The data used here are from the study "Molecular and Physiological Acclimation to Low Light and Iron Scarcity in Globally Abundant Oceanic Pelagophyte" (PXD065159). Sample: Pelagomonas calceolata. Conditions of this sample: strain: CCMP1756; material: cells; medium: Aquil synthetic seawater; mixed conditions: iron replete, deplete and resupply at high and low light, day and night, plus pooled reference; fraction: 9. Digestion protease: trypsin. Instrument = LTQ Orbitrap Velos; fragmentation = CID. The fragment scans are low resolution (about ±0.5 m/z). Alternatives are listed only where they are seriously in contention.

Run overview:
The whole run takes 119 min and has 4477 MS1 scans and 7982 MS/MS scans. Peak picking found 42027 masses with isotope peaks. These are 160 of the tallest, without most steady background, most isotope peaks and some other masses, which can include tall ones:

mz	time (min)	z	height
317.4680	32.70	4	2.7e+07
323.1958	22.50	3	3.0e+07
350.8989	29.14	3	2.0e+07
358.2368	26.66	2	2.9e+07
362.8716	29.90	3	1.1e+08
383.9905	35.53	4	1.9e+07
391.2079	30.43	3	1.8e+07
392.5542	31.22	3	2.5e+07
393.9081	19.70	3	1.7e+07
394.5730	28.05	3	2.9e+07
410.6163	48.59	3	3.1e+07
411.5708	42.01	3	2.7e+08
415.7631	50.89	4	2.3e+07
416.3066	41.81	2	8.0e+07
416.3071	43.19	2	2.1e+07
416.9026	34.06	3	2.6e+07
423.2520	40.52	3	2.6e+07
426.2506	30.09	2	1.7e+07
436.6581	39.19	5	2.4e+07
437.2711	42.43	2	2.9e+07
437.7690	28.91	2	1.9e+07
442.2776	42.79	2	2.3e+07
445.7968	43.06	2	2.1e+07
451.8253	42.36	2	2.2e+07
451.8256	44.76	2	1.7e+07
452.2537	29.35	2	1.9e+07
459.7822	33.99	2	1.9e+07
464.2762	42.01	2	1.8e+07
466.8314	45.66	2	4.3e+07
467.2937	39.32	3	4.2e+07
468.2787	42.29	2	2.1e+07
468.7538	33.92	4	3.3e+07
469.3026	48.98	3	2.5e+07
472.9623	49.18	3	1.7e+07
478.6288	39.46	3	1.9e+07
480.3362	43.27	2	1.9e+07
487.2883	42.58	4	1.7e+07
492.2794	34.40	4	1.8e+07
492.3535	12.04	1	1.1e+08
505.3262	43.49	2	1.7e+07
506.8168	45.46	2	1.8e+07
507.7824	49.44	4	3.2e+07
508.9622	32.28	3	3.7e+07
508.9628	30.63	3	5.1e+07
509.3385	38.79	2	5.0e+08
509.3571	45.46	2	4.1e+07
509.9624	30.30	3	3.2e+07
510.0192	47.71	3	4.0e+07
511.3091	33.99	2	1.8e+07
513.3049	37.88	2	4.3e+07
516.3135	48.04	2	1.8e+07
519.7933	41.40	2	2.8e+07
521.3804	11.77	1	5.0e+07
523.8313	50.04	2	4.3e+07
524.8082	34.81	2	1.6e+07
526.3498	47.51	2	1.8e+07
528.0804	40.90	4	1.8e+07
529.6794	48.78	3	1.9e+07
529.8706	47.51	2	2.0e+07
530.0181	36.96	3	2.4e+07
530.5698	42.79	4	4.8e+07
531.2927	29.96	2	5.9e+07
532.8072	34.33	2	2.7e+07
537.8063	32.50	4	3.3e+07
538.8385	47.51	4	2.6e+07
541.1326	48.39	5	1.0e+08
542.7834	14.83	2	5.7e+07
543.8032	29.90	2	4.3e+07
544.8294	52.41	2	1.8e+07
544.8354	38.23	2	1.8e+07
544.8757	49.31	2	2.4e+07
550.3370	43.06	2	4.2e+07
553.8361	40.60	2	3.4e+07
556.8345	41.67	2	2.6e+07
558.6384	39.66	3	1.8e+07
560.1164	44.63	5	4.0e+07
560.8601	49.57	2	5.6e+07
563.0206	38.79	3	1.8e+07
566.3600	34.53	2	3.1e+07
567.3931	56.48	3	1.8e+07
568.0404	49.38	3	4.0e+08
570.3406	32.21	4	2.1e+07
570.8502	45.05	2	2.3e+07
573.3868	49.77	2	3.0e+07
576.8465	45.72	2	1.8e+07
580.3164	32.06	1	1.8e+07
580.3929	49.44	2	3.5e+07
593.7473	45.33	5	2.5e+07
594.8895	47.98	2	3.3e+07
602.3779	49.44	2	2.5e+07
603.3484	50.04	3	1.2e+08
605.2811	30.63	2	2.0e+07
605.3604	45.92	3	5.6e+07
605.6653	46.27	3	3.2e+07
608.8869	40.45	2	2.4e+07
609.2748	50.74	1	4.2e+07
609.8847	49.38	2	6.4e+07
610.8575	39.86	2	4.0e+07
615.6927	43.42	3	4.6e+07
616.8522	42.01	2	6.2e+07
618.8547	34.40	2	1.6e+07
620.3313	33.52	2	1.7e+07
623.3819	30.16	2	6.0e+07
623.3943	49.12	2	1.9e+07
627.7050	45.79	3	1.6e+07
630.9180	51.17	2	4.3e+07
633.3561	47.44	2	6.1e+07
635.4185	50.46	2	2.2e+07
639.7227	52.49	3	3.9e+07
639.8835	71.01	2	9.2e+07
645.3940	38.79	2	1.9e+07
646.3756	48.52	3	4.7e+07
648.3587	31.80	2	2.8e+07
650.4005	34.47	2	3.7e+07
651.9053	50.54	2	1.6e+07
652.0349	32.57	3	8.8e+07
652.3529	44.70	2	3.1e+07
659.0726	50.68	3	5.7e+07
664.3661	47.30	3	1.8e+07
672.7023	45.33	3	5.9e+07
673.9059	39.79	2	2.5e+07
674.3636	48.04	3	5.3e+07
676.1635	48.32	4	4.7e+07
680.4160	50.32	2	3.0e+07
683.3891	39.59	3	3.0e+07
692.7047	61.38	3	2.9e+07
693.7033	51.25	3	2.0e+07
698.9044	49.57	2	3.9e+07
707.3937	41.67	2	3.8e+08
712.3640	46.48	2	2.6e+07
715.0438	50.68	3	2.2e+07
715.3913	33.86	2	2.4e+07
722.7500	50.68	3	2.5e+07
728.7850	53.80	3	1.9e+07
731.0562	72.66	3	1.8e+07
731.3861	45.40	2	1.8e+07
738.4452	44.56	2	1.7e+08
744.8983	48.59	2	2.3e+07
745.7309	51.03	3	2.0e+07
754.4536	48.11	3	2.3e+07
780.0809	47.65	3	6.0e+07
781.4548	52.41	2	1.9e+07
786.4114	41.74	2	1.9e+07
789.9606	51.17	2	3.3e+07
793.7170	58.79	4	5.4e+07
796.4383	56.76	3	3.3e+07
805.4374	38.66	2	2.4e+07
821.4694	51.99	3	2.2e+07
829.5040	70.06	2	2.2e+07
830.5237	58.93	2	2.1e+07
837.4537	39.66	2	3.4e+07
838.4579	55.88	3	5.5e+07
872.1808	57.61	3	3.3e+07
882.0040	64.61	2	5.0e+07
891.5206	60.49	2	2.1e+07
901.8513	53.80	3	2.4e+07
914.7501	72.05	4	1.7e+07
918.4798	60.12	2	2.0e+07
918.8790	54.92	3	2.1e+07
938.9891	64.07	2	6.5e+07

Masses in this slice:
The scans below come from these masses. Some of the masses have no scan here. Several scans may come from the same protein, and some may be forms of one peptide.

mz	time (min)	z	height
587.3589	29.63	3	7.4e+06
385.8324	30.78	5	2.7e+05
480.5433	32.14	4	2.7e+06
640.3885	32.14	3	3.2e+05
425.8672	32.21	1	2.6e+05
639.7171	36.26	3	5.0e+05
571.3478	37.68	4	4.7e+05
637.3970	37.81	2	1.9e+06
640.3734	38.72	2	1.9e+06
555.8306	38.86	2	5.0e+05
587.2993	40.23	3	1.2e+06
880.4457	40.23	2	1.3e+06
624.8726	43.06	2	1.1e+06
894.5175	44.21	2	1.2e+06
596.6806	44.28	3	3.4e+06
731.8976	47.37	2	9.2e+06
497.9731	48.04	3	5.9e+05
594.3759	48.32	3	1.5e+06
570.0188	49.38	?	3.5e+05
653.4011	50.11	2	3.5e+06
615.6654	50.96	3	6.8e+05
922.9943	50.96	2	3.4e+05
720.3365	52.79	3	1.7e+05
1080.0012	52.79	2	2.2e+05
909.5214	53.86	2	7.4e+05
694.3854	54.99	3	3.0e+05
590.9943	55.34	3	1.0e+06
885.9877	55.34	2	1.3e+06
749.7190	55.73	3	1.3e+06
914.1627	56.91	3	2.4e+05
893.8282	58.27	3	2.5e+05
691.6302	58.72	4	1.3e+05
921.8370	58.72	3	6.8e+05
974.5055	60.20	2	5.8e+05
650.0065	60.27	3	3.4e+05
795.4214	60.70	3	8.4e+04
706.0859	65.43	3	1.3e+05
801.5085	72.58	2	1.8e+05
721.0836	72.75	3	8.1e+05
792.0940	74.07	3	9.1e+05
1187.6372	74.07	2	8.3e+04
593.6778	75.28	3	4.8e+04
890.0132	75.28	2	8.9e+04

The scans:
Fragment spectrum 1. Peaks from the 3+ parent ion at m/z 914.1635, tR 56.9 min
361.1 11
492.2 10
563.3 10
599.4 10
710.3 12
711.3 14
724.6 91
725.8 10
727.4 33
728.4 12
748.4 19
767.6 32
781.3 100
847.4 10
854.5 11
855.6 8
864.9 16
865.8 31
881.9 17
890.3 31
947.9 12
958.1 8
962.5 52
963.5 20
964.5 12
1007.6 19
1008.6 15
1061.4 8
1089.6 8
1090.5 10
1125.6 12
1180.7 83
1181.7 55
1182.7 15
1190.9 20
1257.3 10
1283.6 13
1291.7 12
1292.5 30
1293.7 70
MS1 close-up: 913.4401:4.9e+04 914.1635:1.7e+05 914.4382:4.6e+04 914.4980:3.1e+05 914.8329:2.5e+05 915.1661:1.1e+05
Suggested sequence: (+229.16)-MMAGQVDAGK(+229.16)LPAVWPNNINR
Probability: 0.99
From: Signal recognition particle SRP19 subunit (PECAL_3P22810, A0A8J2SRM4)
Identified fragments: 361.1 = b1, 492.2 = b2, 563.3 = b3, 710.3 = y6-NH3, 724.6 = b10++, 727.4 = y6, 728.4 = y6 13C, 748.4 = b5, 781.3 = b11++, 847.4 = b6, 854.5 = y13++, 864.9 = b13++, 890.3 = y14++, 947.9 = y15++, 962.5 = b7, 963.5 = b7 13C, 1007.6 = b15++, 1061.4 = y17++, 1089.6 = y18++, 1090.5 = b9, 1125.6 = y19++, 1180.7 = y10, 1181.7 = y10 13C, 1190.9 = y20++, 1283.6 = b20++, 1293.7 = y11

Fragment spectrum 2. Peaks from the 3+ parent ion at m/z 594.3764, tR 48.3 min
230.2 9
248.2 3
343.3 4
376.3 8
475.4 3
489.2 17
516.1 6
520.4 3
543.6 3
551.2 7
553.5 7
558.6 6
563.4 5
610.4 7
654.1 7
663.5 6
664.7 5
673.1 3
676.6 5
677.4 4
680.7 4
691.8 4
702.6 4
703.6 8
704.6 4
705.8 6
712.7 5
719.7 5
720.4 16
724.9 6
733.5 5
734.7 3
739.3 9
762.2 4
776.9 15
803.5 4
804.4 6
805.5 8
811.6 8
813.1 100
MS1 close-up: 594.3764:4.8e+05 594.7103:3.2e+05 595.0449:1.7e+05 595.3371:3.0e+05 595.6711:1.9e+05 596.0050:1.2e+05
Suggested sequence: (+229.16)-LGYLESGK(+229.16)VK(+229.16)
Probability: 0.99
From: Thioredoxin domain-containing protein (PECAL_1P21310, A0A8J2WXM7)
Identified fragments: 343.3 = b1, 376.3 = y1, 489.2 = y5++, 553.5 = y6++, 563.4 = b3, 654.1 = b8++, 676.6 = b4, 703.6 = b9++, 720.4 = y9++, 805.5 = b5

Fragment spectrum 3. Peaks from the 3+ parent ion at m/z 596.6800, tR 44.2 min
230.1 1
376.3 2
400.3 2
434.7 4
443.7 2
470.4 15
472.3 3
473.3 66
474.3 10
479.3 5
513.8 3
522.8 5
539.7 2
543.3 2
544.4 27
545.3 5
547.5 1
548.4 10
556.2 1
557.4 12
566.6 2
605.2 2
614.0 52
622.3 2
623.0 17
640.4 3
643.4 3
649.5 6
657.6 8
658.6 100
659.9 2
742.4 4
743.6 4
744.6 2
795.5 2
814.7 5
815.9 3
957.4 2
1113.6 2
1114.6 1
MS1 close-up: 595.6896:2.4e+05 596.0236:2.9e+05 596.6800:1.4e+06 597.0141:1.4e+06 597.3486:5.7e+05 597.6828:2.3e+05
Suggested sequence: (+229.16)-AVGGEVGSASSLAPK(+229.16)
Probability: 0.99
From: 60S ribosomal protein L12 (PCAL00307_LOCUS19208, A0A6U1JTJ0)
Identified fragments: 376.3 = y1, 400.3 = b2, 434.7 = b8-H2O++, 443.7 = b8++, 470.4 = b9-H2O++, 473.3 = y2, 474.3 = y2 13C, 479.3 = b9++, 513.8 = b10-H2O++, 522.8 = b10++, 544.4 = y3, 545.3 = y3 13C, 557.4 = b11-H2O++, 614.0 = b12-H2O++, 623.0 = b12++, 640.4 = y4-NH3, 643.4 = b5, 649.5 = b13-H2O++, 657.6 = y4, 658.6 = b13++, 742.4 = b6, 1113.6 = b11-H2O, 1114.6 = b11-H2O 13C

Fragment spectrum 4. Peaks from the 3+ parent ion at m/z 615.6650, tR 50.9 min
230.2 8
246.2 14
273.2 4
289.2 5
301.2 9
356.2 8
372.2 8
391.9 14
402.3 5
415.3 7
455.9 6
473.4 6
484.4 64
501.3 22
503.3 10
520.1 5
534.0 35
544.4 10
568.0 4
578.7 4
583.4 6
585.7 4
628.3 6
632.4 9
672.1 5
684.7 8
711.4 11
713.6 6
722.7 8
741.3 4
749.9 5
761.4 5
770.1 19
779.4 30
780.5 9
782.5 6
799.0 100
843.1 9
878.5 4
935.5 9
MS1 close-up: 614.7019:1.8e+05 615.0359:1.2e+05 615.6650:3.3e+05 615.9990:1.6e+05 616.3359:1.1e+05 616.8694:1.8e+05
Suggested sequence: (+229.16)-NAPAQAQGVFETLNR
Probability: 0.99
From: lipoyl(octanoyl) transferase (PECAL_1P34780, A0A8J2SI24)
Identified fragments: 289.2 = y2, 391.9 = b6++, 402.3 = y3, 415.3 = b2, 455.9 = b7++, 484.4 = b8++ or a3, 503.3 = y4, 534.0 = b9++, 568.0 = y10++, 583.4 = b4, 632.4 = y5, 672.1 = b11++, 711.4 = b5, 713.6 = b12-H2O++, 722.7 = b12++, 761.4 = y6-H2O, 770.1 = b13-H2O++, 779.4 = y6, 780.5 = y6 13C, 782.5 = b6, 878.5 = y7, 935.5 = y8

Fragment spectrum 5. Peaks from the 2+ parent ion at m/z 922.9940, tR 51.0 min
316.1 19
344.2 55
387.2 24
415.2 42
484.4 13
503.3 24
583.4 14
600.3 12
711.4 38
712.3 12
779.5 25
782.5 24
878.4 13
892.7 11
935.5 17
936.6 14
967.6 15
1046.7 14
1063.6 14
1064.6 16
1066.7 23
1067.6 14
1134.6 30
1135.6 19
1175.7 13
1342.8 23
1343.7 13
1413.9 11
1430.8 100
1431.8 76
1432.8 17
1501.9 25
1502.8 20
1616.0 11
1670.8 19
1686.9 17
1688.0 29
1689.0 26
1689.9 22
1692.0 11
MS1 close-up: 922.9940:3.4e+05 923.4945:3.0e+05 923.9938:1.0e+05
Same neutral mass as scan 4, in a different charge state and at about the same time. Recurring here: that scan's b2, b4, b5, b6, y4, y6, y7 and y8.
Suggested sequence: (+229.16)-NAPAQAQGVFETLNR
Probability: 0.99
From: lipoyl(octanoyl) transferase (PECAL_1P34780, A0A8J2SI24)
Identified fragments: 316.1 = a1, 344.2 = b1, 387.2 = a2, 415.2 = b2, 484.4 = a3, 503.3 = y4, 583.4 = b4, 711.4 = b5, 712.3 = b5 13C, 779.5 = y6, 782.5 = b6, 878.4 = y7, 935.5 = y8, 967.6 = b8, 1046.7 = y9-NH3, 1063.6 = y9, 1066.7 = b9, 1067.6 = b9 13C, 1134.6 = y10, 1135.6 = y10 13C, 1342.8 = b11, 1343.7 = b11 13C, 1430.8 = y13, 1431.8 = y13 13C, 1501.9 = y14, 1502.8 = y14 13C, 1670.8 = b14

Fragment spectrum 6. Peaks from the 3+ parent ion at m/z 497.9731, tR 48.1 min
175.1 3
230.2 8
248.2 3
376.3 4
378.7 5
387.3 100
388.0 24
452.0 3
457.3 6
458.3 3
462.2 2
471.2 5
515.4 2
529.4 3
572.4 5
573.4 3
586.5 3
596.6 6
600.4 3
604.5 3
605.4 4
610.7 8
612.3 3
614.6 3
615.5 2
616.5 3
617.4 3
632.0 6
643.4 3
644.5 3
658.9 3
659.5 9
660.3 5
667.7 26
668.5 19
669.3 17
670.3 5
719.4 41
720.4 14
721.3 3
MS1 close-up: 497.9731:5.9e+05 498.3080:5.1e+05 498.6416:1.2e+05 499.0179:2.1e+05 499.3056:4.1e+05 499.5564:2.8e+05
Suggested sequence: (+229.16)-AGVFDLAGK(+229.16)R
Probability: 0.99
From: Glycerol kinase (PECAL_3P16370, A0A8J2WK95)
Identified fragments: 175.1 = y1, 387.3 = y5++, 457.3 = b3, 458.3 = b3 13C, 604.5 = b4, 659.5 = b9++, 719.4 = b5, 720.4 = b5 13C

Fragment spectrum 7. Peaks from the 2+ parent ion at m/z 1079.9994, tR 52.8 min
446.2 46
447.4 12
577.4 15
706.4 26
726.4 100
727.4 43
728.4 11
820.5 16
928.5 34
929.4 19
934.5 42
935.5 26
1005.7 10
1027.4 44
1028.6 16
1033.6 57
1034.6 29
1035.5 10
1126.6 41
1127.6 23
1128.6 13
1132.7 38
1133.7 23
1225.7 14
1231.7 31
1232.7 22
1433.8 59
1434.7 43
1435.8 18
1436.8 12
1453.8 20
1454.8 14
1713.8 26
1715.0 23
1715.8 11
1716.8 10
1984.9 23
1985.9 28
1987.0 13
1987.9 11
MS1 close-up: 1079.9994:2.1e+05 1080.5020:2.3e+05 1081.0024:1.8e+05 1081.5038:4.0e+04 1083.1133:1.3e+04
Suggested sequence: (+229.16)-TDMENNVVVSDYAAMDR
Probability: 0.99
From: T-complex protein 1 subunit delta (PCAL00307_LOCUS7151, A0A6S8TDR9)
Identified fragments: 446.2 = b2, 447.4 = b2 13C, 577.4 = b3, 706.4 = b4, 726.4 = y6, 727.4 = y6 13C, 820.5 = b5, 928.5 = y8, 929.4 = y8 13C, 934.5 = b6, 935.5 = b6 13C, 1005.7 = a7, 1027.4 = y9, 1028.6 = y9 13C, 1033.6 = b7, 1034.6 = b7 13C, 1126.6 = y10, 1127.6 = y10 13C, 1132.7 = b8, 1133.7 = b8 13C, 1225.7 = y11, 1231.7 = b9, 1232.7 = b9 13C, 1433.8 = b11, 1434.7 = b11 13C, 1453.8 = y13, 1454.8 = y13 13C, 1713.8 = y15, 1715.0 = y15 13C, 1984.9 = b16, 1985.9 = b16 13C

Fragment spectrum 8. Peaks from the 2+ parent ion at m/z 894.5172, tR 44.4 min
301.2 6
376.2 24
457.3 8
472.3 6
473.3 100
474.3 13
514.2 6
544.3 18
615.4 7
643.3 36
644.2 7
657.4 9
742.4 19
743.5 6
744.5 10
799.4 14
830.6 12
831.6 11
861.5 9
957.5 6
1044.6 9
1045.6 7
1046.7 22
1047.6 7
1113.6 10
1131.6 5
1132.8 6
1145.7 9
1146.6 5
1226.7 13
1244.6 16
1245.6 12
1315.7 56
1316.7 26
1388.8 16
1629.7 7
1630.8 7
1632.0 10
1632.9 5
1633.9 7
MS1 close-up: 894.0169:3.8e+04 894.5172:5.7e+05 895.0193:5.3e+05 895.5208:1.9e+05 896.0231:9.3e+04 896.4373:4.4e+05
The same neutral mass as scan 3, at another charge and at about the same time. The peaks in common include scan 3's b5, b6, y1, y2, y3 and y4.
Suggested sequence: (+229.16)-AVGGEVGSASSLAPK(+229.16)
Probability: 0.99
From: 60S ribosomal protein L12 (PCAL00307_LOCUS19208, A0A6U1JTJ0)
Identified fragments: 301.2 = b1, 376.2 = y1, 457.3 = b3, 473.3 = y2, 474.3 = y2 13C, 514.2 = b4, 544.3 = y3, 615.4 = a5, 643.3 = b5, 644.2 = b5 13C, 657.4 = y4, 742.4 = b6, 743.5 = b6 13C, 744.5 = y5, 799.4 = b7, 957.5 = b9, 1044.6 = b10, 1045.6 = b10 13C, 1046.7 = y9, 1047.6 = y9 13C, 1113.6 = b11-H2O, 1131.6 = b11, 1145.7 = y10, 1146.6 = y10 13C, 1226.7 = b12-H2O, 1244.6 = b12, 1245.6 = b12 13C, 1315.7 = b13, 1316.7 = b13 13C, 1388.8 = y13

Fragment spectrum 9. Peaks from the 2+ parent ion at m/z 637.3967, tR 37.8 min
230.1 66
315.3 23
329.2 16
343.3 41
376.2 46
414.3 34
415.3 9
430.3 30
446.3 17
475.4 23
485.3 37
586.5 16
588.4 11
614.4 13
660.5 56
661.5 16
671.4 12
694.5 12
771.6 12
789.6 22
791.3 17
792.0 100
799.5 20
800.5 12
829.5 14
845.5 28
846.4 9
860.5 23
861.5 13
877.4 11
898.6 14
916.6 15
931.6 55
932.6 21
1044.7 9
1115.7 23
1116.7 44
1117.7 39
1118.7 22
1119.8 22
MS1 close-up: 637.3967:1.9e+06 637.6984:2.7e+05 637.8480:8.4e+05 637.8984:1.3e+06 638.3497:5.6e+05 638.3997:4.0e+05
Suggested sequence: (+229.16)-IAAEGGAVK(+229.16)
Probability: 0.99
From: Uncharacterized protein (PECAL_1P23700, A0A8J2S848)
Identified fragments: 315.3 = a1, 343.3 = b1, 376.2 = y1, 414.3 = b2, 415.3 = b2 13C, 475.4 = y2, 485.3 = b3, 614.4 = b4, 660.5 = y5, 661.5 = y5 13C, 671.4 = b5, 789.6 = y6, 799.5 = b7, 800.5 = b7 13C, 860.5 = y7, 861.5 = y7 13C, 898.6 = b8, 931.6 = y8, 932.6 = y8 13C

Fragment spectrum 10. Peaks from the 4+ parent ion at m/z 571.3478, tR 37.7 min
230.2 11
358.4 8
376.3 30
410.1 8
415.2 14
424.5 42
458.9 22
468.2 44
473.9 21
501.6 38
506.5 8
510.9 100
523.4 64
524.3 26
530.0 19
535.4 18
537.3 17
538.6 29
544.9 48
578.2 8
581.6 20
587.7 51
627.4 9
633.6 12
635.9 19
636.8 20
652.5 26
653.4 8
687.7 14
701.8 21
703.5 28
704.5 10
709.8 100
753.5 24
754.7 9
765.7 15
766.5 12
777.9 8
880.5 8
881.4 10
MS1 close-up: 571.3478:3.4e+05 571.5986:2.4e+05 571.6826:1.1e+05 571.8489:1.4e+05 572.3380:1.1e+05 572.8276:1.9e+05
Suggested sequence: (+229.16)-K(+229.16)K(+229.16)QPTMQTEFK(+229.16)
Probability: 0.99
From: Transcription elongation factor 1 homolog (PECAL_3P15230, A0A8J2WXL7)
Identified fragments: 376.3 = y1, 424.5 = b5+++, 468.2 = b6+++, 510.9 = b7+++, 523.4 = y2, 524.3 = y2 13C, 587.7 = b9+++ or b1, 635.9 = b5++, 652.5 = y3, 653.4 = y3 13C, 701.8 = b6++, 753.5 = y4, 754.7 = y4 13C, 765.7 = b7++, 880.5 = b9++, 881.4 = y5

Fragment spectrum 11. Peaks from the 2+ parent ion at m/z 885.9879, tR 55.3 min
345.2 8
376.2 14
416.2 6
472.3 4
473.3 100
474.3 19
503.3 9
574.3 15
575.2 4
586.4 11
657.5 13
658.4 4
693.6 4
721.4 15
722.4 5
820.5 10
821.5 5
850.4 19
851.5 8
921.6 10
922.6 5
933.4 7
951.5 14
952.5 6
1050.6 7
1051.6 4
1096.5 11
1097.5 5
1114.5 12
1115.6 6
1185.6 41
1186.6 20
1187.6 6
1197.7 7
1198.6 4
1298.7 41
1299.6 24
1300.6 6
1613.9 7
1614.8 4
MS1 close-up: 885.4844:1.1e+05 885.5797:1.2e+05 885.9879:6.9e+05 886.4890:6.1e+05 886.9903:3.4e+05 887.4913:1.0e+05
Suggested sequence: (+229.16)-DASAFETYALPK(+229.16)
Probability: 0.99
From: 40S ribosomal protein S26 (PECAL_6P02650, A0A8J2SZK1)
Identified fragments: 345.2 = b1, 376.2 = y1, 416.2 = b2, 473.3 = y2, 474.3 = y2 13C, 503.3 = b3, 574.3 = b4, 575.2 = b4 13C, 586.4 = y3, 657.5 = y4, 658.4 = y4 13C, 721.4 = b5, 722.4 = b5 13C, 820.5 = y5, 821.5 = y5 13C, 850.4 = b6, 851.5 = b6 13C, 921.6 = y6, 922.6 = y6 13C, 933.4 = b7-H2O, 951.5 = b7, 952.5 = b7 13C, 1050.6 = y7, 1051.6 = y7 13C, 1096.5 = b8-H2O, 1114.5 = b8, 1115.6 = b8 13C, 1185.6 = b9, 1186.6 = b9 13C, 1197.7 = y8, 1198.6 = y8 13C, 1298.7 = b10, 1299.6 = b10 13C

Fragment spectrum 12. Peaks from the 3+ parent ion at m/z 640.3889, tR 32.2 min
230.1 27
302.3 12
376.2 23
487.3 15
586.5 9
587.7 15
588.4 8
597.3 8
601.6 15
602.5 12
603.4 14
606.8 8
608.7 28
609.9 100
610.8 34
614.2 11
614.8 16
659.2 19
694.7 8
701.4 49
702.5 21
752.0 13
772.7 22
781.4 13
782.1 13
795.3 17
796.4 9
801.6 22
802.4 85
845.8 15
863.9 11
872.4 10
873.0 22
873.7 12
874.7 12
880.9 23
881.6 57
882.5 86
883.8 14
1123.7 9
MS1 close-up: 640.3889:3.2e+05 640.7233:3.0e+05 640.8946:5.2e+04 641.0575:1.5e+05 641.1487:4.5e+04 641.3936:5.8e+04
Suggested sequence: (+229.16)-TGVVDK(+229.16)EEARK(+229.16)
Probability: 0.99
From: Uncharacterized protein (PECAL_1P23700, A0A8J2S848)
Identified fragments: 302.3 = y3++, 376.2 = y1, 487.3 = b3, 603.4 = y3, 609.9 = y6++, 659.2 = b8++, 694.7 = b9++, 701.4 = b5, 702.5 = b5 13C, 772.7 = b10++, 795.3 = y10++

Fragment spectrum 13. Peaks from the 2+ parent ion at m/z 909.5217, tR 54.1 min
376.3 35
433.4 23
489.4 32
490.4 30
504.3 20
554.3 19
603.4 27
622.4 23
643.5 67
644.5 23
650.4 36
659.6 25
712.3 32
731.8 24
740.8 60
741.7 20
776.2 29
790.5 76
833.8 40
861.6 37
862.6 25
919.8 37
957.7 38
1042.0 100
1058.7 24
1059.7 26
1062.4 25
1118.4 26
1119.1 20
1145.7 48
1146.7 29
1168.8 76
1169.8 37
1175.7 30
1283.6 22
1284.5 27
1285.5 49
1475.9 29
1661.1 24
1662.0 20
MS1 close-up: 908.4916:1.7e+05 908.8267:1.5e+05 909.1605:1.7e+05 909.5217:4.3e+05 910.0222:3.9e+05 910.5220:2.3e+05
Suggested sequence: (+229.16)-IFC(+57.02)PNPTGVVAGK(+229.16)
Probability: 0.99
From: NADH-cytochrome b5 reductase (PCAL00307_LOCUS7023, A0A7S3ZRG7)
Identified fragments: 376.3 = y1, 433.4 = y2, 504.3 = y3, 603.4 = y4, 622.4 = a3, 650.4 = b3, 861.6 = b5, 862.6 = b5 13C, 957.7 = y8, 1059.7 = b7, 1168.8 = y10, 1169.8 = y10 13C, 1475.9 = y12

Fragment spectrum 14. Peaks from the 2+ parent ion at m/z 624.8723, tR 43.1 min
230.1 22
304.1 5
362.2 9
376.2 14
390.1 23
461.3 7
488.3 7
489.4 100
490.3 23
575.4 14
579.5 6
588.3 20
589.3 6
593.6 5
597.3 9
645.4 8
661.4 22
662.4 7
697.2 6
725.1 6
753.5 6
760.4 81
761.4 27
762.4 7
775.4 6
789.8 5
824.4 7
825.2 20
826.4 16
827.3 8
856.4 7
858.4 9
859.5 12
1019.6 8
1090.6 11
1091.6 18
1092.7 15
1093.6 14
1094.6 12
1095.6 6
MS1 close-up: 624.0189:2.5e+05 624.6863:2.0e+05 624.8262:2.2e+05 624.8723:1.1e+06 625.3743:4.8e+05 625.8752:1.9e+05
Suggested sequence: (+229.16)-C(+57.02)VVGDIK(+229.16)
Probability: 0.99
From: Aminomethyltransferase (PECAL_2P10540, A0A8J2SHZ4)
Identified fragments: 362.2 = a1, 376.2 = y1, 390.1 = b1, 461.3 = a2, 489.4 = y2, 490.3 = y2 13C, 588.3 = b3, 589.3 = b3 13C, 645.4 = b4, 661.4 = y4, 662.4 = y4 13C, 760.4 = y5 or b5, 856.4 = b6-NH3, 859.5 = y6

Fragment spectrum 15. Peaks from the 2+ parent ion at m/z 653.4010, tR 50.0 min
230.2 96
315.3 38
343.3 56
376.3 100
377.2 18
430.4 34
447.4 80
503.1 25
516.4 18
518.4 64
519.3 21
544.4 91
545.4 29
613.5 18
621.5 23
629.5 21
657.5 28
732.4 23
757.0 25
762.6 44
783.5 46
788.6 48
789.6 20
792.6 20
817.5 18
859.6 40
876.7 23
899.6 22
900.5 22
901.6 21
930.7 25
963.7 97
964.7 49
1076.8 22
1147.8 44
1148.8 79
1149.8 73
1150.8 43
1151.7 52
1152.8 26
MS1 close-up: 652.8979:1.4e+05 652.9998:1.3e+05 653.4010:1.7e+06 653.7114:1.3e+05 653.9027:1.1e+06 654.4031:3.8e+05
Suggested sequence: (+229.16)-ISNIMAAK(+229.16)
Probability: 0.99
From: T-complex protein 1 subunit delta (PCAL00307_LOCUS7151, A0A6S8TDR9)
Identified fragments: 315.3 = a1, 343.3 = b1, 376.3 = y1, 377.2 = y1 13C, 430.4 = b2, 447.4 = y2, 516.4 = a3, 518.4 = y3, 519.3 = y3 13C, 544.4 = b3, 545.4 = b3 13C, 629.5 = a4, 657.5 = b4, 762.6 = y5, 788.6 = b5, 789.6 = b5 13C, 859.6 = b6, 876.7 = y6, 930.7 = b7, 963.7 = y7, 964.7 = y7 13C

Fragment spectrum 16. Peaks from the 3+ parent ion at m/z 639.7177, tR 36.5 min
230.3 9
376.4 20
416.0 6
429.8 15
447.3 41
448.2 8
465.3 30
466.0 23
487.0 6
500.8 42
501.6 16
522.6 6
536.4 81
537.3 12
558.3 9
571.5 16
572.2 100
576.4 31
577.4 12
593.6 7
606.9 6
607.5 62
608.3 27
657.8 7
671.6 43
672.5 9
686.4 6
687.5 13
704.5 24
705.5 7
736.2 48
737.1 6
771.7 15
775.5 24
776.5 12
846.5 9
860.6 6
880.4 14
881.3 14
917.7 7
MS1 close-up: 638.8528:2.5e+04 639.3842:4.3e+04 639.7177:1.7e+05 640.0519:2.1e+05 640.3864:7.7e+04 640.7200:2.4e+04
Suggested sequence: (+229.16)-EK(+229.16)AAAAAAAQEAK(+229.16)
Probability: 0.99
From: Uncharacterized protein (PECAL_6P15300, A0A8J2T2U0)
Identified fragments: 376.4 = y1, 429.8 = b4++, 447.3 = y2, 448.2 = y2 13C, 465.3 = b5++, 500.8 = b6++, 536.4 = b7++, 558.3 = y3-H2O, 572.2 = b8++, 576.4 = y3, 577.4 = y3 13C, 607.5 = b9++, 671.6 = b10++, 686.4 = y4-H2O, 687.5 = y4-NH3, 704.5 = y4, 705.5 = y4 13C, 736.2 = b11++, 771.7 = b12++ or y12-NH3++, 775.5 = y5, 776.5 = y5 13C, 846.5 = y6, 917.7 = y7

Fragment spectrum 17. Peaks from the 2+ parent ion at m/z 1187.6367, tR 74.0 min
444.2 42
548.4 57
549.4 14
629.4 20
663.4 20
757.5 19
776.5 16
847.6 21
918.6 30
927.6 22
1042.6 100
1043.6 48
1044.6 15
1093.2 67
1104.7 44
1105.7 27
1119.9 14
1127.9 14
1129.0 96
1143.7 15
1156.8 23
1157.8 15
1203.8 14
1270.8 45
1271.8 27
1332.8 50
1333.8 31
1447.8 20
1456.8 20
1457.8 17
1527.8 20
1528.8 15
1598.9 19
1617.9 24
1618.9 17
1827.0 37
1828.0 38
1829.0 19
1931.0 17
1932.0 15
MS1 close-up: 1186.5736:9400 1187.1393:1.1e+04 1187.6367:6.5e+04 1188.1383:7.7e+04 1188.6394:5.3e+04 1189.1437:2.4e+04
Suggested sequence: (+229.16)-VDANQGLDEVWAAIDK(+229.16)AT
Probability: 0.99
From: Adenylate kinase active site lid domain-containing protein (PECAL_2P10120, A0A8J2WGW0)
Identified fragments: 444.2 = b2, 548.4 = y3, 549.4 = y3 13C, 629.4 = b4, 663.4 = y4, 757.5 = b5, 776.5 = y5, 847.6 = y6, 918.6 = y7, 927.6 = b7, 1042.6 = b8, 1043.6 = b8 13C, 1104.7 = y8, 1105.7 = y8 13C, 1143.7 = a9, 1203.8 = y9, 1270.8 = b10, 1271.8 = b10 13C, 1332.8 = y10, 1333.8 = y10 13C, 1447.8 = y11, 1456.8 = b11, 1457.8 = b11 13C, 1527.8 = b12, 1528.8 = b12 13C, 1598.9 = b13, 1617.9 = y13, 1618.9 = y13 13C, 1827.0 = b15, 1828.0 = b15 13C, 1931.0 = y16, 1932.0 = y16 13C

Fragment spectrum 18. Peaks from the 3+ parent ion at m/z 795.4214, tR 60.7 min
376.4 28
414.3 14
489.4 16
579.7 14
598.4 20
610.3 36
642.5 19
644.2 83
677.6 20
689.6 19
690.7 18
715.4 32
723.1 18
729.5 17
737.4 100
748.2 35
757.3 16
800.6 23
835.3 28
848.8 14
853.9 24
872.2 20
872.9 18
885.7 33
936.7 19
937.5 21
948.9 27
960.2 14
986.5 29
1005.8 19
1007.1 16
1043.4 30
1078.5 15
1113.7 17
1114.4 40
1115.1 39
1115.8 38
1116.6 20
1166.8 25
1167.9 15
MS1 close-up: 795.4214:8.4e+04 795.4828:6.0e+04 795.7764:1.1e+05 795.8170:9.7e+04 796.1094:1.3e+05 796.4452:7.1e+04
Suggested sequence: no confident match

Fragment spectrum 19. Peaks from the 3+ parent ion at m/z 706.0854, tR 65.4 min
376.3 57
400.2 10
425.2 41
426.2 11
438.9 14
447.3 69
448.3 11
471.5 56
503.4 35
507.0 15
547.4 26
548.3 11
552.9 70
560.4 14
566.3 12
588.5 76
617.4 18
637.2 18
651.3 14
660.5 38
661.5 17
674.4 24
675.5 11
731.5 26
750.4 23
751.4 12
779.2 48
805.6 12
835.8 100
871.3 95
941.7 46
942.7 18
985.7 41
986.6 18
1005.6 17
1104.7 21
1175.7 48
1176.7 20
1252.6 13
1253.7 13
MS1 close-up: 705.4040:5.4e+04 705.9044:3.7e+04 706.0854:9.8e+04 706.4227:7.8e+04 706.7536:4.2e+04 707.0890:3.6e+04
Suggested sequence: (+229.16)-AYIDIAEVAPIGGGLAK(+229.16)
Probability: 0.99
From: Thioredoxin domain-containing protein (PECAL_1P21310, A0A8J2WXM7)
Identified fragments: 376.3 = y1, 438.9 = b6++, 447.3 = y2, 448.3 = y2 13C, 471.5 = y8++, 503.4 = b7++, 507.0 = y9++, 552.9 = b8++, 560.4 = y3, 588.5 = b9++, 617.4 = y4, 637.2 = b10++, 674.4 = y5, 675.5 = y5 13C, 731.5 = y6, 750.4 = b13++, 779.2 = b14++, 805.6 = b5, 835.8 = b15++, 871.3 = b16++, 941.7 = y8, 942.7 = y8 13C, 1005.6 = b7, 1104.7 = b8, 1175.7 = b9, 1176.7 = b9 13C

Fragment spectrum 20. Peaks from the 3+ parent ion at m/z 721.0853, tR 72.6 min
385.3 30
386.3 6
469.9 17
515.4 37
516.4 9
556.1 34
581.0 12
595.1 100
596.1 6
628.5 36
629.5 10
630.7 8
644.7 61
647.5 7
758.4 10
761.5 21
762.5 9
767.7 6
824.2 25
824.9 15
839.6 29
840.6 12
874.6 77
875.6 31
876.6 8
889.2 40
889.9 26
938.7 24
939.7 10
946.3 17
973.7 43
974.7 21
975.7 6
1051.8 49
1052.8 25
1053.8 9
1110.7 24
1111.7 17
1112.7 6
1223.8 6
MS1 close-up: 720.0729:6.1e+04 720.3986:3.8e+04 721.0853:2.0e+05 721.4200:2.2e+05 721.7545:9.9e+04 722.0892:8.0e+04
Suggested sequence: (+229.16)-GLDIPNVLHVINFDLPR
Probability: 0.99
From: RNA helicase (PECAL_5P15810, A0A8J2SZY8)
Identified fragments: 385.3 = y3, 386.3 = y3 13C, 469.9 = b7++, 515.4 = b3, 516.4 = b3 13C, 556.1 = y9++, 595.1 = b9++, 628.5 = b4, 629.5 = b4 13C, 644.7 = b10++, 647.5 = y5, 758.4 = b12++, 761.5 = y6, 762.5 = y6 13C, 767.7 = y13++, 824.2 = y14++, 839.6 = b6, 840.6 = b6 13C, 874.6 = y7, 875.6 = y7 13C, 889.2 = b14++, 938.7 = b7, 939.7 = b7 13C, 973.7 = y8, 974.7 = y8 13C, 1051.8 = b8, 1052.8 = b8 13C, 1110.7 = y9, 1111.7 = y9 13C, 1223.8 = y10

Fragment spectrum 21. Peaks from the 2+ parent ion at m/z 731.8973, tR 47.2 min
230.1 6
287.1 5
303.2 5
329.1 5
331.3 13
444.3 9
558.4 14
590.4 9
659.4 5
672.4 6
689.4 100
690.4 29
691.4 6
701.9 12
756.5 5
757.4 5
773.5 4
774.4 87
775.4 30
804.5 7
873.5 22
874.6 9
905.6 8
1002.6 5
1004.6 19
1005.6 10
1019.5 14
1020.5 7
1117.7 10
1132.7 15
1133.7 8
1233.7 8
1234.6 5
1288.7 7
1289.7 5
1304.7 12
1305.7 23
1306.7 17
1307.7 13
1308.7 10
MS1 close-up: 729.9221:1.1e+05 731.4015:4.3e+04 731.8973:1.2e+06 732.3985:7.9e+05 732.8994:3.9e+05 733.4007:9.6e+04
Suggested sequence: (+229.16)-TLNTDVMINGR
Probability: 0.99
From: Thioredoxin domain-containing protein (PECAL_1P21310, A0A8J2WXM7)
Identified fragments: 303.2 = a1, 329.1 = y3-NH3, 331.3 = b1, 444.3 = b2, 558.4 = b3, 590.4 = y5, 659.4 = b4, 672.4 = y6-NH3, 689.4 = y6, 690.4 = y6 13C, 756.5 = b5-H2O, 757.4 = b5-NH3, 774.4 = b5, 775.4 = b5 13C, 804.5 = y7, 873.5 = b6, 874.6 = b6 13C, 905.6 = y8, 1002.6 = y9-NH3, 1004.6 = b7, 1005.6 = b7 13C, 1019.5 = y9, 1020.5 = y9 13C, 1117.7 = b8, 1132.7 = y10, 1133.7 = y10 13C, 1288.7 = b10, 1289.7 = b10 13C

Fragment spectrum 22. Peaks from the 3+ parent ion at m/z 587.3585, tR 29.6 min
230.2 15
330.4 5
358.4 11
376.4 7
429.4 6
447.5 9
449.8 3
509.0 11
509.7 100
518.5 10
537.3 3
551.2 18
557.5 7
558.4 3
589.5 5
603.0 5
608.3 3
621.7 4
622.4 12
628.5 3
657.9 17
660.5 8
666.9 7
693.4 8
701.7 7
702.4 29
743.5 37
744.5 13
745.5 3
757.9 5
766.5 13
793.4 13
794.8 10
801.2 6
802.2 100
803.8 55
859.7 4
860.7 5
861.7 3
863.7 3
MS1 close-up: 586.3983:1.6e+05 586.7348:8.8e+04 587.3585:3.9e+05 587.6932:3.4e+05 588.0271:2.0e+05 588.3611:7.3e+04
Suggested sequence: (+229.16)-QAQADK(+229.16)AAAAK(+229.16)
Probability: 0.99
From: Uncharacterized protein (PCAL00307_LOCUS15686, A0A7S4EAJ0)
Identified fragments: 330.4 = a1, 358.4 = b1, 376.4 = y1, 447.5 = y2, 509.7 = y6++, 518.5 = y3, 551.2 = b6++, 557.5 = b3, 558.4 = b3 13C, 589.5 = y4, 628.5 = b4, 657.9 = b9++ or y9-H2O++, 660.5 = y5, 693.4 = b10++ or y10-H2O++, 743.5 = b5, 744.5 = b5 13C

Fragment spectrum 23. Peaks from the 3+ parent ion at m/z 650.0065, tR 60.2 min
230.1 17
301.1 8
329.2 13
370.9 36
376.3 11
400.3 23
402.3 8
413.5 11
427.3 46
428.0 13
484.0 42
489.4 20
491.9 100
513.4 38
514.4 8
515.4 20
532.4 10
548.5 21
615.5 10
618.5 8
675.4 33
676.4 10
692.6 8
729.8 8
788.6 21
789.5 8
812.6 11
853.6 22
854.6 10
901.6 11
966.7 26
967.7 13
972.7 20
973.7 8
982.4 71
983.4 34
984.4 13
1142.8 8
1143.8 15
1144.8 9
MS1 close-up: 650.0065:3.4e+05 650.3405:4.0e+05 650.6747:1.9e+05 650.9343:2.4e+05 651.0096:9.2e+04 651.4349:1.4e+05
Suggested sequence: (+229.16)-TALQPLLPDGFDM(+15.99)ER
Probability: 0.90
From: Aminomethyltransferase (PECAL_2P10540, A0A8J2SHZ4)
Identified fragments: 370.9 = b5++, 402.3 = b2, 427.3 = b6++, 484.0 = b7++, 491.9 = y8++, 515.4 = b3, 532.4 = b8++, 548.5 = y9++, 615.5 = a4, 618.5 = b10++, 853.6 = b6, 854.6 = b6 13C, 966.7 = b7, 967.7 = b7 13C, 982.4 = y8, 983.4 = y8 13C

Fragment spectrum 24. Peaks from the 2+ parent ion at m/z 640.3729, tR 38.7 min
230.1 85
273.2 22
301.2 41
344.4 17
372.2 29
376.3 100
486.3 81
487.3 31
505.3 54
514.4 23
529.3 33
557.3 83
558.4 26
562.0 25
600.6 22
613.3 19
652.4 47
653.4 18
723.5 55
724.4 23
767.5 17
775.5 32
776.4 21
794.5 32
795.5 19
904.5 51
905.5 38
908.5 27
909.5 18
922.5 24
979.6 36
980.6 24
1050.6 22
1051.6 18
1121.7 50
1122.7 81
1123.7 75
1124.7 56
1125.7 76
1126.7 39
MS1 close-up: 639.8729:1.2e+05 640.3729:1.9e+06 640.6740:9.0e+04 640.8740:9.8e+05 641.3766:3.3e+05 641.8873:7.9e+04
Suggested sequence: (+229.16)-AANAAFEK(+229.16)
Probability: 0.99
From: Uncharacterized protein (PCAL00307_LOCUS15686, A0A7S4EAJ0)
Identified fragments: 273.2 = a1, 301.2 = b1, 344.4 = a2, 372.2 = b2, 376.3 = y1, 486.3 = b3, 487.3 = b3 13C, 505.3 = y2, 557.3 = b4, 558.4 = b4 13C, 652.4 = y3, 653.4 = y3 13C, 723.5 = y4, 724.4 = y4 13C, 775.5 = b6, 794.5 = y5, 795.5 = y5 13C, 904.5 = b7, 905.5 = b7 13C, 908.5 = y6, 909.5 = y6 13C, 979.6 = y7, 980.6 = y7 13C

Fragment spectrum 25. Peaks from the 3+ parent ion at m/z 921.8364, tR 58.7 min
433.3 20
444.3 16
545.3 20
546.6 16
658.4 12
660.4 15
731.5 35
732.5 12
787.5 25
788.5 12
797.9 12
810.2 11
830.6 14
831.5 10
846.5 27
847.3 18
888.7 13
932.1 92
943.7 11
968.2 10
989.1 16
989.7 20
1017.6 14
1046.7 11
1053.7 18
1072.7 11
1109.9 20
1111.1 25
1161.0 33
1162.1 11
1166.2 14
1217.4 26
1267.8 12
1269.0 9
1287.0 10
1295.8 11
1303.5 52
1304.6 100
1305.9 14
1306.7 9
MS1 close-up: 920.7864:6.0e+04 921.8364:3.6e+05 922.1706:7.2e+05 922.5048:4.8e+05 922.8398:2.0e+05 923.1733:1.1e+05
Suggested sequence: (+229.16)-TLTIEDSGVGMSRDELVANLGK(+229.16)
Probability: 0.99
From: Histidine kinase/HSP90-like ATPase domain-containing protein (PECAL_2P31250, A0A8J2SGX1)
Identified fragments: 433.3 = y2, 444.3 = b2, 545.3 = b3, 658.4 = b4, 660.4 = y4, 731.5 = y5, 732.5 = y5 13C, 787.5 = b5, 788.5 = b5 13C, 810.2 = y13++, 830.6 = y6, 846.5 = b14++, 943.7 = y7, 989.1 = y17++, 1046.7 = b8, 1053.7 = y18++, 1072.7 = y8, 1109.9 = b19++ or y19++, 1161.0 = y20++, 1166.2 = b20++, 1217.4 = y21++

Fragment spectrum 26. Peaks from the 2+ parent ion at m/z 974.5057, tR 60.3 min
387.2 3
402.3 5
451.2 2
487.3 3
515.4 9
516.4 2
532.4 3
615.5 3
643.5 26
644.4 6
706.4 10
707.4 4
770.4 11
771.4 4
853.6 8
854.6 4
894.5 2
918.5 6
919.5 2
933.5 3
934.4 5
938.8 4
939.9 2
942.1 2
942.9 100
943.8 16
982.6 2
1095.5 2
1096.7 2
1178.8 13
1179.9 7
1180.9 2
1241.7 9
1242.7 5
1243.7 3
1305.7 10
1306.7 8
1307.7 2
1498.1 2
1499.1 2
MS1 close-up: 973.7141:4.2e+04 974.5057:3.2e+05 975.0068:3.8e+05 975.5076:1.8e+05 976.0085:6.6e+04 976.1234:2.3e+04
The same neutral mass as scan 23, in a different charge state and at about the same time. The peaks in common include that scan's b2, b3 and b6.
Suggested sequence: (+229.16)-TALQPLLPDGFDM(+15.99)ER
Probability: 0.99
From: Aminomethyltransferase (PECAL_2P10540, A0A8J2SHZ4)
Identified fragments: 402.3 = b2, 451.2 = y3, 487.3 = a3, 515.4 = b3, 516.4 = b3 13C, 615.5 = a4, 643.5 = b4, 644.4 = b4 13C, 770.4 = y6, 771.4 = y6 13C, 853.6 = b6, 854.6 = b6 13C, 938.8 = a7, 1178.8 = b9, 1179.9 = b9 13C, 1305.7 = y11, 1306.7 = y11 13C

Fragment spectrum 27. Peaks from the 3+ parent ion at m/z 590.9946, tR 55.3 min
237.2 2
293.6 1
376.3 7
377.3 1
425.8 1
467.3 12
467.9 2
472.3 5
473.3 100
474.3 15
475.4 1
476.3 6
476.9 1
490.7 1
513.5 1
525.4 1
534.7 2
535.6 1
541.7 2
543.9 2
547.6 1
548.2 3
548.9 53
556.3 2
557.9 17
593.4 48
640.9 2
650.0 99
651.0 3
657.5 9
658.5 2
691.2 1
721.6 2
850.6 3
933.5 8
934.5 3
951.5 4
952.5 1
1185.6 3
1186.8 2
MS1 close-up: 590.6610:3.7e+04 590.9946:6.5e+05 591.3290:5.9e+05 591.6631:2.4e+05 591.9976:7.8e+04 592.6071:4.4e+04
The same neutral mass as scan 11, in a different charge state and at about the same time. The peaks in common include that scan's b5, b6, b7, b9, y1, y2 and y4.
Suggested sequence: (+229.16)-DASAFETYALPK(+229.16)
Probability: 0.99
From: 40S ribosomal protein S26 (PECAL_6P02650, A0A8J2SZK1)
Identified fragments: 237.2 = y2++, 376.3 = y1, 377.3 = y1 13C, 467.3 = b7-H2O++, 473.3 = y2, 474.3 = y2 13C, 476.3 = b7++, 548.9 = b8-H2O++, 556.3 = b4-H2O, 557.9 = b8++, 593.4 = b9++, 640.9 = b10-H2O++, 650.0 = b10++, 657.5 = y4, 658.5 = y4 13C, 721.6 = b5, 850.6 = b6, 933.5 = b7-H2O, 934.5 = b7-H2O 13C, 951.5 = b7, 952.5 = b7 13C, 1185.6 = b9, 1186.8 = b9 13C

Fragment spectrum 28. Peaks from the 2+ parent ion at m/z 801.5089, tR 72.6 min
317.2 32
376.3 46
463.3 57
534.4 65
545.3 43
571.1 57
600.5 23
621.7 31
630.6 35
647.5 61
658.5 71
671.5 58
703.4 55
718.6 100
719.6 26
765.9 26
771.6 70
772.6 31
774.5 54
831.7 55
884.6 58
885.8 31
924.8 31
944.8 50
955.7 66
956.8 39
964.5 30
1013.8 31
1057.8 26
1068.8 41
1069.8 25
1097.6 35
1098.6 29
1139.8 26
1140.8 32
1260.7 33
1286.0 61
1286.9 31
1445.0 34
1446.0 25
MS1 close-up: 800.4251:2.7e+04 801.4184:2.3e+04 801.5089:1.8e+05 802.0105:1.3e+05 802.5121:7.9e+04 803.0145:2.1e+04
Suggested sequence: (+229.16)-SPMLLLALASK(+229.16)
Probability: 0.99
From: Uncharacterized protein (PECAL_4P15460, A0A8J2WZV0)
Identified fragments: 317.2 = b1, 376.3 = y1, 463.3 = y2, 534.4 = y3, 545.3 = b3, 647.5 = y4, 658.5 = b4, 718.6 = y5, 719.6 = y5 13C, 771.6 = b5, 772.6 = b5 13C, 831.7 = y6, 884.6 = b6, 885.8 = b6 13C, 944.8 = y7, 955.7 = b7, 956.8 = b7 13C, 1057.8 = y8, 1068.8 = b8, 1069.8 = b8 13C, 1139.8 = b9, 1286.0 = y10, 1286.9 = y10 13C

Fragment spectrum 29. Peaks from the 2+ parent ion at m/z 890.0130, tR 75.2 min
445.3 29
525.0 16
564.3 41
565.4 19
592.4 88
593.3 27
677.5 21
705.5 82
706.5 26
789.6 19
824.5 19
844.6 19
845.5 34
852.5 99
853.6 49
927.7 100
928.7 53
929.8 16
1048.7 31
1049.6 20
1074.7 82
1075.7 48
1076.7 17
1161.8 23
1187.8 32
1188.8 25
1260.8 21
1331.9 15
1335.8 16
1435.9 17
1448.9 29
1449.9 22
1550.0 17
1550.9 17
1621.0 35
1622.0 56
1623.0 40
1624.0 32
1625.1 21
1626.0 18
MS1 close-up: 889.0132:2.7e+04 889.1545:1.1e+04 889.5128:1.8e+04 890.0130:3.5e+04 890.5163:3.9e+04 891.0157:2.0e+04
Suggested sequence: (+229.16)-TGGFIFPVLVALC(+57.02)R
Probability: 0.99
From: RNA helicase (PECAL_5P15810, A0A8J2SZY8)
Identified fragments: 445.3 = b3, 592.4 = b4, 593.3 = b4 13C, 677.5 = a5, 705.5 = b5, 706.5 = b5 13C, 824.5 = a6, 852.5 = b6, 853.6 = b6 13C, 927.7 = y8, 928.7 = y8 13C, 1048.7 = b8, 1049.6 = b8 13C, 1074.7 = y9, 1075.7 = y9 13C, 1161.8 = b9, 1187.8 = y10, 1188.8 = y10 13C, 1260.8 = b10, 1331.9 = b11, 1448.9 = y13, 1449.9 = y13 13C

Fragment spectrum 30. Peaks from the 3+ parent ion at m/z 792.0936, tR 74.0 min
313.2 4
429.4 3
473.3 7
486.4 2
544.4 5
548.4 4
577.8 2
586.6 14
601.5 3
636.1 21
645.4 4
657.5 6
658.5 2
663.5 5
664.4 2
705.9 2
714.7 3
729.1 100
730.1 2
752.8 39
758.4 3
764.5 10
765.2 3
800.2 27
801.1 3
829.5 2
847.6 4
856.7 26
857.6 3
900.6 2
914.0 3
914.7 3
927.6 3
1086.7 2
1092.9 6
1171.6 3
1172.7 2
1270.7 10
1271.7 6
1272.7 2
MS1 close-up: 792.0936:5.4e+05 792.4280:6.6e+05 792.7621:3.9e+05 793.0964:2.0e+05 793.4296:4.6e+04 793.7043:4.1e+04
The same neutral mass as scan 17, at another charge and at about the same time. Shared peaks include scan 17's b7, b10, y3, y4 and y6.
Suggested sequence: (+229.16)-VDANQGLDEVWAAIDK(+229.16)AT
Probability: 0.90
From: Adenylate kinase active site lid domain-containing protein (PECAL_2P10120, A0A8J2WGW0)
Identified fragments: 548.4 = y3, 586.6 = b9++, 601.5 = a4, 636.1 = b10++, 645.4 = y4-H2O, 663.5 = y4, 664.4 = y4 13C, 729.1 = b11++, 752.8 = b17+++, 758.4 = y5-H2O, 764.5 = b12++, 800.2 = b13++, 829.5 = y6-H2O, 847.6 = y6, 856.7 = b14++, 914.0 = b15++, 927.6 = b7, 1092.9 = b16++, 1171.6 = b9, 1172.7 = b9 13C, 1270.7 = b10, 1271.7 = b10 13C

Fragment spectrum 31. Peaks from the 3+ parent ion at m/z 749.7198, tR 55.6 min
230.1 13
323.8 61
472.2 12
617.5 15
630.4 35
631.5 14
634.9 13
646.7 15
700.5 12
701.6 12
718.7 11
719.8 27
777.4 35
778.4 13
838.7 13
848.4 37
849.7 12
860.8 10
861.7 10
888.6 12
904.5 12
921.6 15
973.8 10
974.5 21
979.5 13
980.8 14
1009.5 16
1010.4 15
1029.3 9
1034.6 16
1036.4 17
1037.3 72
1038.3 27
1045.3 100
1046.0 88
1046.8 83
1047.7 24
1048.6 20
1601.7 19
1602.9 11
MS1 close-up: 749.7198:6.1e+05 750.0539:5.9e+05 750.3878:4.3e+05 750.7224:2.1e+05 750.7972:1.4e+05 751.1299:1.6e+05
Suggested sequence: (+229.16)-AGNTGFAMSFLC(+57.02)DK(+229.16)NR
Probability: 0.99
From: RNA helicase (PECAL_5P15810, A0A8J2SZY8)
Identified fragments: 323.8 = y3++, 472.2 = b3, 630.4 = b5, 631.5 = b5 13C, 634.9 = y8++, 700.5 = y9++, 777.4 = b6, 778.4 = b6 13C, 848.4 = b7, 888.6 = y13++, 904.5 = y5-NH3, 921.6 = y5, 973.8 = y15++, 979.5 = b8, 1034.6 = y6, 1037.3 = b15++, 1601.7 = b13, 1602.9 = b13 13C

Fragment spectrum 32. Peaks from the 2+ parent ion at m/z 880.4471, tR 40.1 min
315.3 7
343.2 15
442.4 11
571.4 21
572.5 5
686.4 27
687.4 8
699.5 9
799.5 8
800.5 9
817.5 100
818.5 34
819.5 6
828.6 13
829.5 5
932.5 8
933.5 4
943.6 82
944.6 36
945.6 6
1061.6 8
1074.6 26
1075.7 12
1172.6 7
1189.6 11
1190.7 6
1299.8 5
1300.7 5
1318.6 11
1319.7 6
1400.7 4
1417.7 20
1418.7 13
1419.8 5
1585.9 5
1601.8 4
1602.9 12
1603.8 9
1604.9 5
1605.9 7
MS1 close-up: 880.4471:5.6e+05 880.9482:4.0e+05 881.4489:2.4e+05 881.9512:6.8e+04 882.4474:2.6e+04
Suggested sequence: (+229.16)-IVEQEDMPQTGQR
Probability: 0.99
From: RNA helicase (PECAL_5P15810, A0A8J2SZY8)
Identified fragments: 315.3 = a1, 343.2 = b1 or y3-NH3, 442.4 = b2, 571.4 = b3, 572.5 = b3 13C, 686.4 = y6, 687.4 = y6 13C, 699.5 = b4, 799.5 = y7-H2O, 800.5 = a5, 817.5 = y7, 818.5 = y7 13C, 828.6 = b5, 829.5 = b5 13C, 932.5 = y8, 933.5 = y8 13C, 943.6 = b6, 944.6 = b6 13C, 1061.6 = y9, 1074.6 = b7, 1075.7 = b7 13C, 1172.6 = y10-NH3, 1189.6 = y10, 1190.7 = y10 13C, 1299.8 = b9, 1318.6 = y11, 1319.7 = y11 13C, 1417.7 = y12, 1418.7 = y12 13C, 1585.9 = b12

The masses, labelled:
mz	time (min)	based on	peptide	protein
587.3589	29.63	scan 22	(+229.16)-QAQADK(+229.16)AAAAK(+229.16)	Uncharacterized protein (A0A7S4EAJ0)
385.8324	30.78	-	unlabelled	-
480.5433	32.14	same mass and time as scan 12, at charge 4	(+229.16)-TGVVDK(+229.16)EEARK(+229.16)	Uncharacterized protein (A0A8J2S848)
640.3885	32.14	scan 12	(+229.16)-TGVVDK(+229.16)EEARK(+229.16)	Uncharacterized protein (A0A8J2S848)
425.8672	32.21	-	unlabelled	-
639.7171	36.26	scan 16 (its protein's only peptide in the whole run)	(+229.16)-EK(+229.16)AAAAAAAQEAK(+229.16)	Uncharacterized protein (A0A8J2T2U0) (rests on one peptide)
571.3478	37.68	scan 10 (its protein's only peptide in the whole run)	(+229.16)-K(+229.16)K(+229.16)QPTMQTEFK(+229.16)	Transcription elongation factor 1 homolog (A0A8J2WXL7) (rests on one peptide)
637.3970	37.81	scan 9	(+229.16)-IAAEGGAVK(+229.16)	Uncharacterized protein (A0A8J2S848)
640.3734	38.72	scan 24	(+229.16)-AANAAFEK(+229.16)	Uncharacterized protein (A0A7S4EAJ0)
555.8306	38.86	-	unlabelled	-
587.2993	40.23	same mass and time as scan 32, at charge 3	(+229.16)-IVEQEDMPQTGQR	RNA helicase (A0A8J2SZY8)
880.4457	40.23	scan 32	(+229.16)-IVEQEDMPQTGQR	RNA helicase (A0A8J2SZY8)
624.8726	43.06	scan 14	(+229.16)-C(+57.02)VVGDIK(+229.16)	Aminomethyltransferase (A0A8J2SHZ4)
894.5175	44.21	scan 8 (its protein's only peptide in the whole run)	(+229.16)-AVGGEVGSASSLAPK(+229.16)	60S ribosomal protein L12 (A0A6U1JTJ0) (rests on one peptide)
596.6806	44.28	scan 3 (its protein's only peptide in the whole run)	(+229.16)-AVGGEVGSASSLAPK(+229.16)	60S ribosomal protein L12 (A0A6U1JTJ0) (rests on one peptide)
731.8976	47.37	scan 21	(+229.16)-TLNTDVMINGR	Thioredoxin domain-containing protein (A0A8J2WXM7)
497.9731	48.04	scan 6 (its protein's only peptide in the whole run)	(+229.16)-AGVFDLAGK(+229.16)R	Glycerol kinase (A0A8J2WK95) (rests on one peptide)
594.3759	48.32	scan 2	(+229.16)-LGYLESGK(+229.16)VK(+229.16)	Thioredoxin domain-containing protein (A0A8J2WXM7)
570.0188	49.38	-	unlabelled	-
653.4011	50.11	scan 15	(+229.16)-ISNIMAAK(+229.16)	T-complex protein 1 subunit delta (A0A6S8TDR9)
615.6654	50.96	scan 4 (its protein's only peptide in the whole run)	(+229.16)-NAPAQAQGVFETLNR	lipoyl(octanoyl) transferase (A0A8J2SI24) (rests on one peptide)
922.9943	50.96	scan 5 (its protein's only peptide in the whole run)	(+229.16)-NAPAQAQGVFETLNR	lipoyl(octanoyl) transferase (A0A8J2SI24) (rests on one peptide)
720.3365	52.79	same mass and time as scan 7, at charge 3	(+229.16)-TDMENNVVVSDYAAMDR	T-complex protein 1 subunit delta (A0A6S8TDR9)
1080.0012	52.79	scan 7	(+229.16)-TDMENNVVVSDYAAMDR	T-complex protein 1 subunit delta (A0A6S8TDR9)
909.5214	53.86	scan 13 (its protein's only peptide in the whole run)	(+229.16)-IFC(+57.02)PNPTGVVAGK(+229.16)	NADH-cytochrome b5 reductase (A0A7S3ZRG7) (rests on one peptide)
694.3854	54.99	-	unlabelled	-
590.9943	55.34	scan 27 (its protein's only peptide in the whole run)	(+229.16)-DASAFETYALPK(+229.16)	40S ribosomal protein S26 (A0A8J2SZK1) (rests on one peptide)
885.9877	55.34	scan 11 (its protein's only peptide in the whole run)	(+229.16)-DASAFETYALPK(+229.16)	40S ribosomal protein S26 (A0A8J2SZK1) (rests on one peptide)
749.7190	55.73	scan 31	(+229.16)-AGNTGFAMSFLC(+57.02)DK(+229.16)NR	RNA helicase (A0A8J2SZY8)
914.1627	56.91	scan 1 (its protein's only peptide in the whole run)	(+229.16)-MMAGQVDAGK(+229.16)LPAVWPNNINR	Signal recognition particle SRP19 subunit (A0A8J2SRM4) (rests on one peptide)
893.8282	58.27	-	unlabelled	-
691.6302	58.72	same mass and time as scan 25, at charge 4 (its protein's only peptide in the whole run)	(+229.16)-TLTIEDSGVGMSRDELVANLGK(+229.16)	Histidine kinase/HSP90-like ATPase domain-containing protein (A0A8J2SGX1) (rests on one peptide)
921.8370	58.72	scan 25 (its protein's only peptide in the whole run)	(+229.16)-TLTIEDSGVGMSRDELVANLGK(+229.16)	Histidine kinase/HSP90-like ATPase domain-containing protein (A0A8J2SGX1) (rests on one peptide)
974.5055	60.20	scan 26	(+229.16)-TALQPLLPDGFDM(+15.99)ER	Aminomethyltransferase (A0A8J2SHZ4)
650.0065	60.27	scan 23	(+229.16)-TALQPLLPDGFDM(+15.99)ER	Aminomethyltransferase (A0A8J2SHZ4)
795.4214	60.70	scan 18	unlabelled	-
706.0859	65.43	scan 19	(+229.16)-AYIDIAEVAPIGGGLAK(+229.16)	Thioredoxin domain-containing protein (A0A8J2WXM7)
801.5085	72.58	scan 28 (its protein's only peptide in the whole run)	(+229.16)-SPMLLLALASK(+229.16)	Uncharacterized protein (A0A8J2WZV0) (rests on one peptide)
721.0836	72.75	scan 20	(+229.16)-GLDIPNVLHVINFDLPR	RNA helicase (A0A8J2SZY8)
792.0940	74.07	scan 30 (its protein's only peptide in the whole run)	(+229.16)-VDANQGLDEVWAAIDK(+229.16)AT	Adenylate kinase active site lid domain-containing protein (A0A8J2WGW0) (rests on one peptide)
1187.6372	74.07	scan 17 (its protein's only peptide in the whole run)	(+229.16)-VDANQGLDEVWAAIDK(+229.16)AT	Adenylate kinase active site lid domain-containing protein (A0A8J2WGW0) (rests on one peptide)
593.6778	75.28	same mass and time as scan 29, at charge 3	(+229.16)-TGGFIFPVLVALC(+57.02)R	RNA helicase (A0A8J2SZY8)
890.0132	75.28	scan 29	(+229.16)-TGGFIFPVLVALC(+57.02)R	RNA helicase (A0A8J2SZY8)

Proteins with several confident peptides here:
- Scans 2, 19 and 21: 3 peptides of Thioredoxin domain-containing protein (PECAL_1P21310, A0A8J2WXM7). These scans cover residues 87-96, 169-179 and 188-204 of its 420 residues.
- Scans 7 and 15: 2 peptides of T-complex protein 1 subunit delta (PCAL00307_LOCUS7151, A0A6S8TDR9). These scans cover residues 42-49 and 267-283 of its 569 residues.
- Scans 9 and 12: 2 peptides of Uncharacterized protein (PECAL_1P23700, A0A8J2S848). These scans cover residues 52-62 and 66-74 of its 322 residues.
- Scans 14, 23 and 26: 2 peptides of Aminomethyltransferase (PECAL_2P10540, A0A8J2SHZ4). These scans cover residues 94-100 and 181-195 of its 404 residues.
- Scans 20, 29, 31 and 32: 4 peptides of RNA helicase (PECAL_5P15810, A0A8J2SZY8). These scans cover residues 239-252, 370-382, 510-526 and 541-556 of its 641 residues.
- Scans 22 and 24: 2 peptides of Uncharacterized protein (PCAL00307_LOCUS15686, A0A7S4EAJ0). These scans cover residues 290-297 and 437-447 of its 616 residues.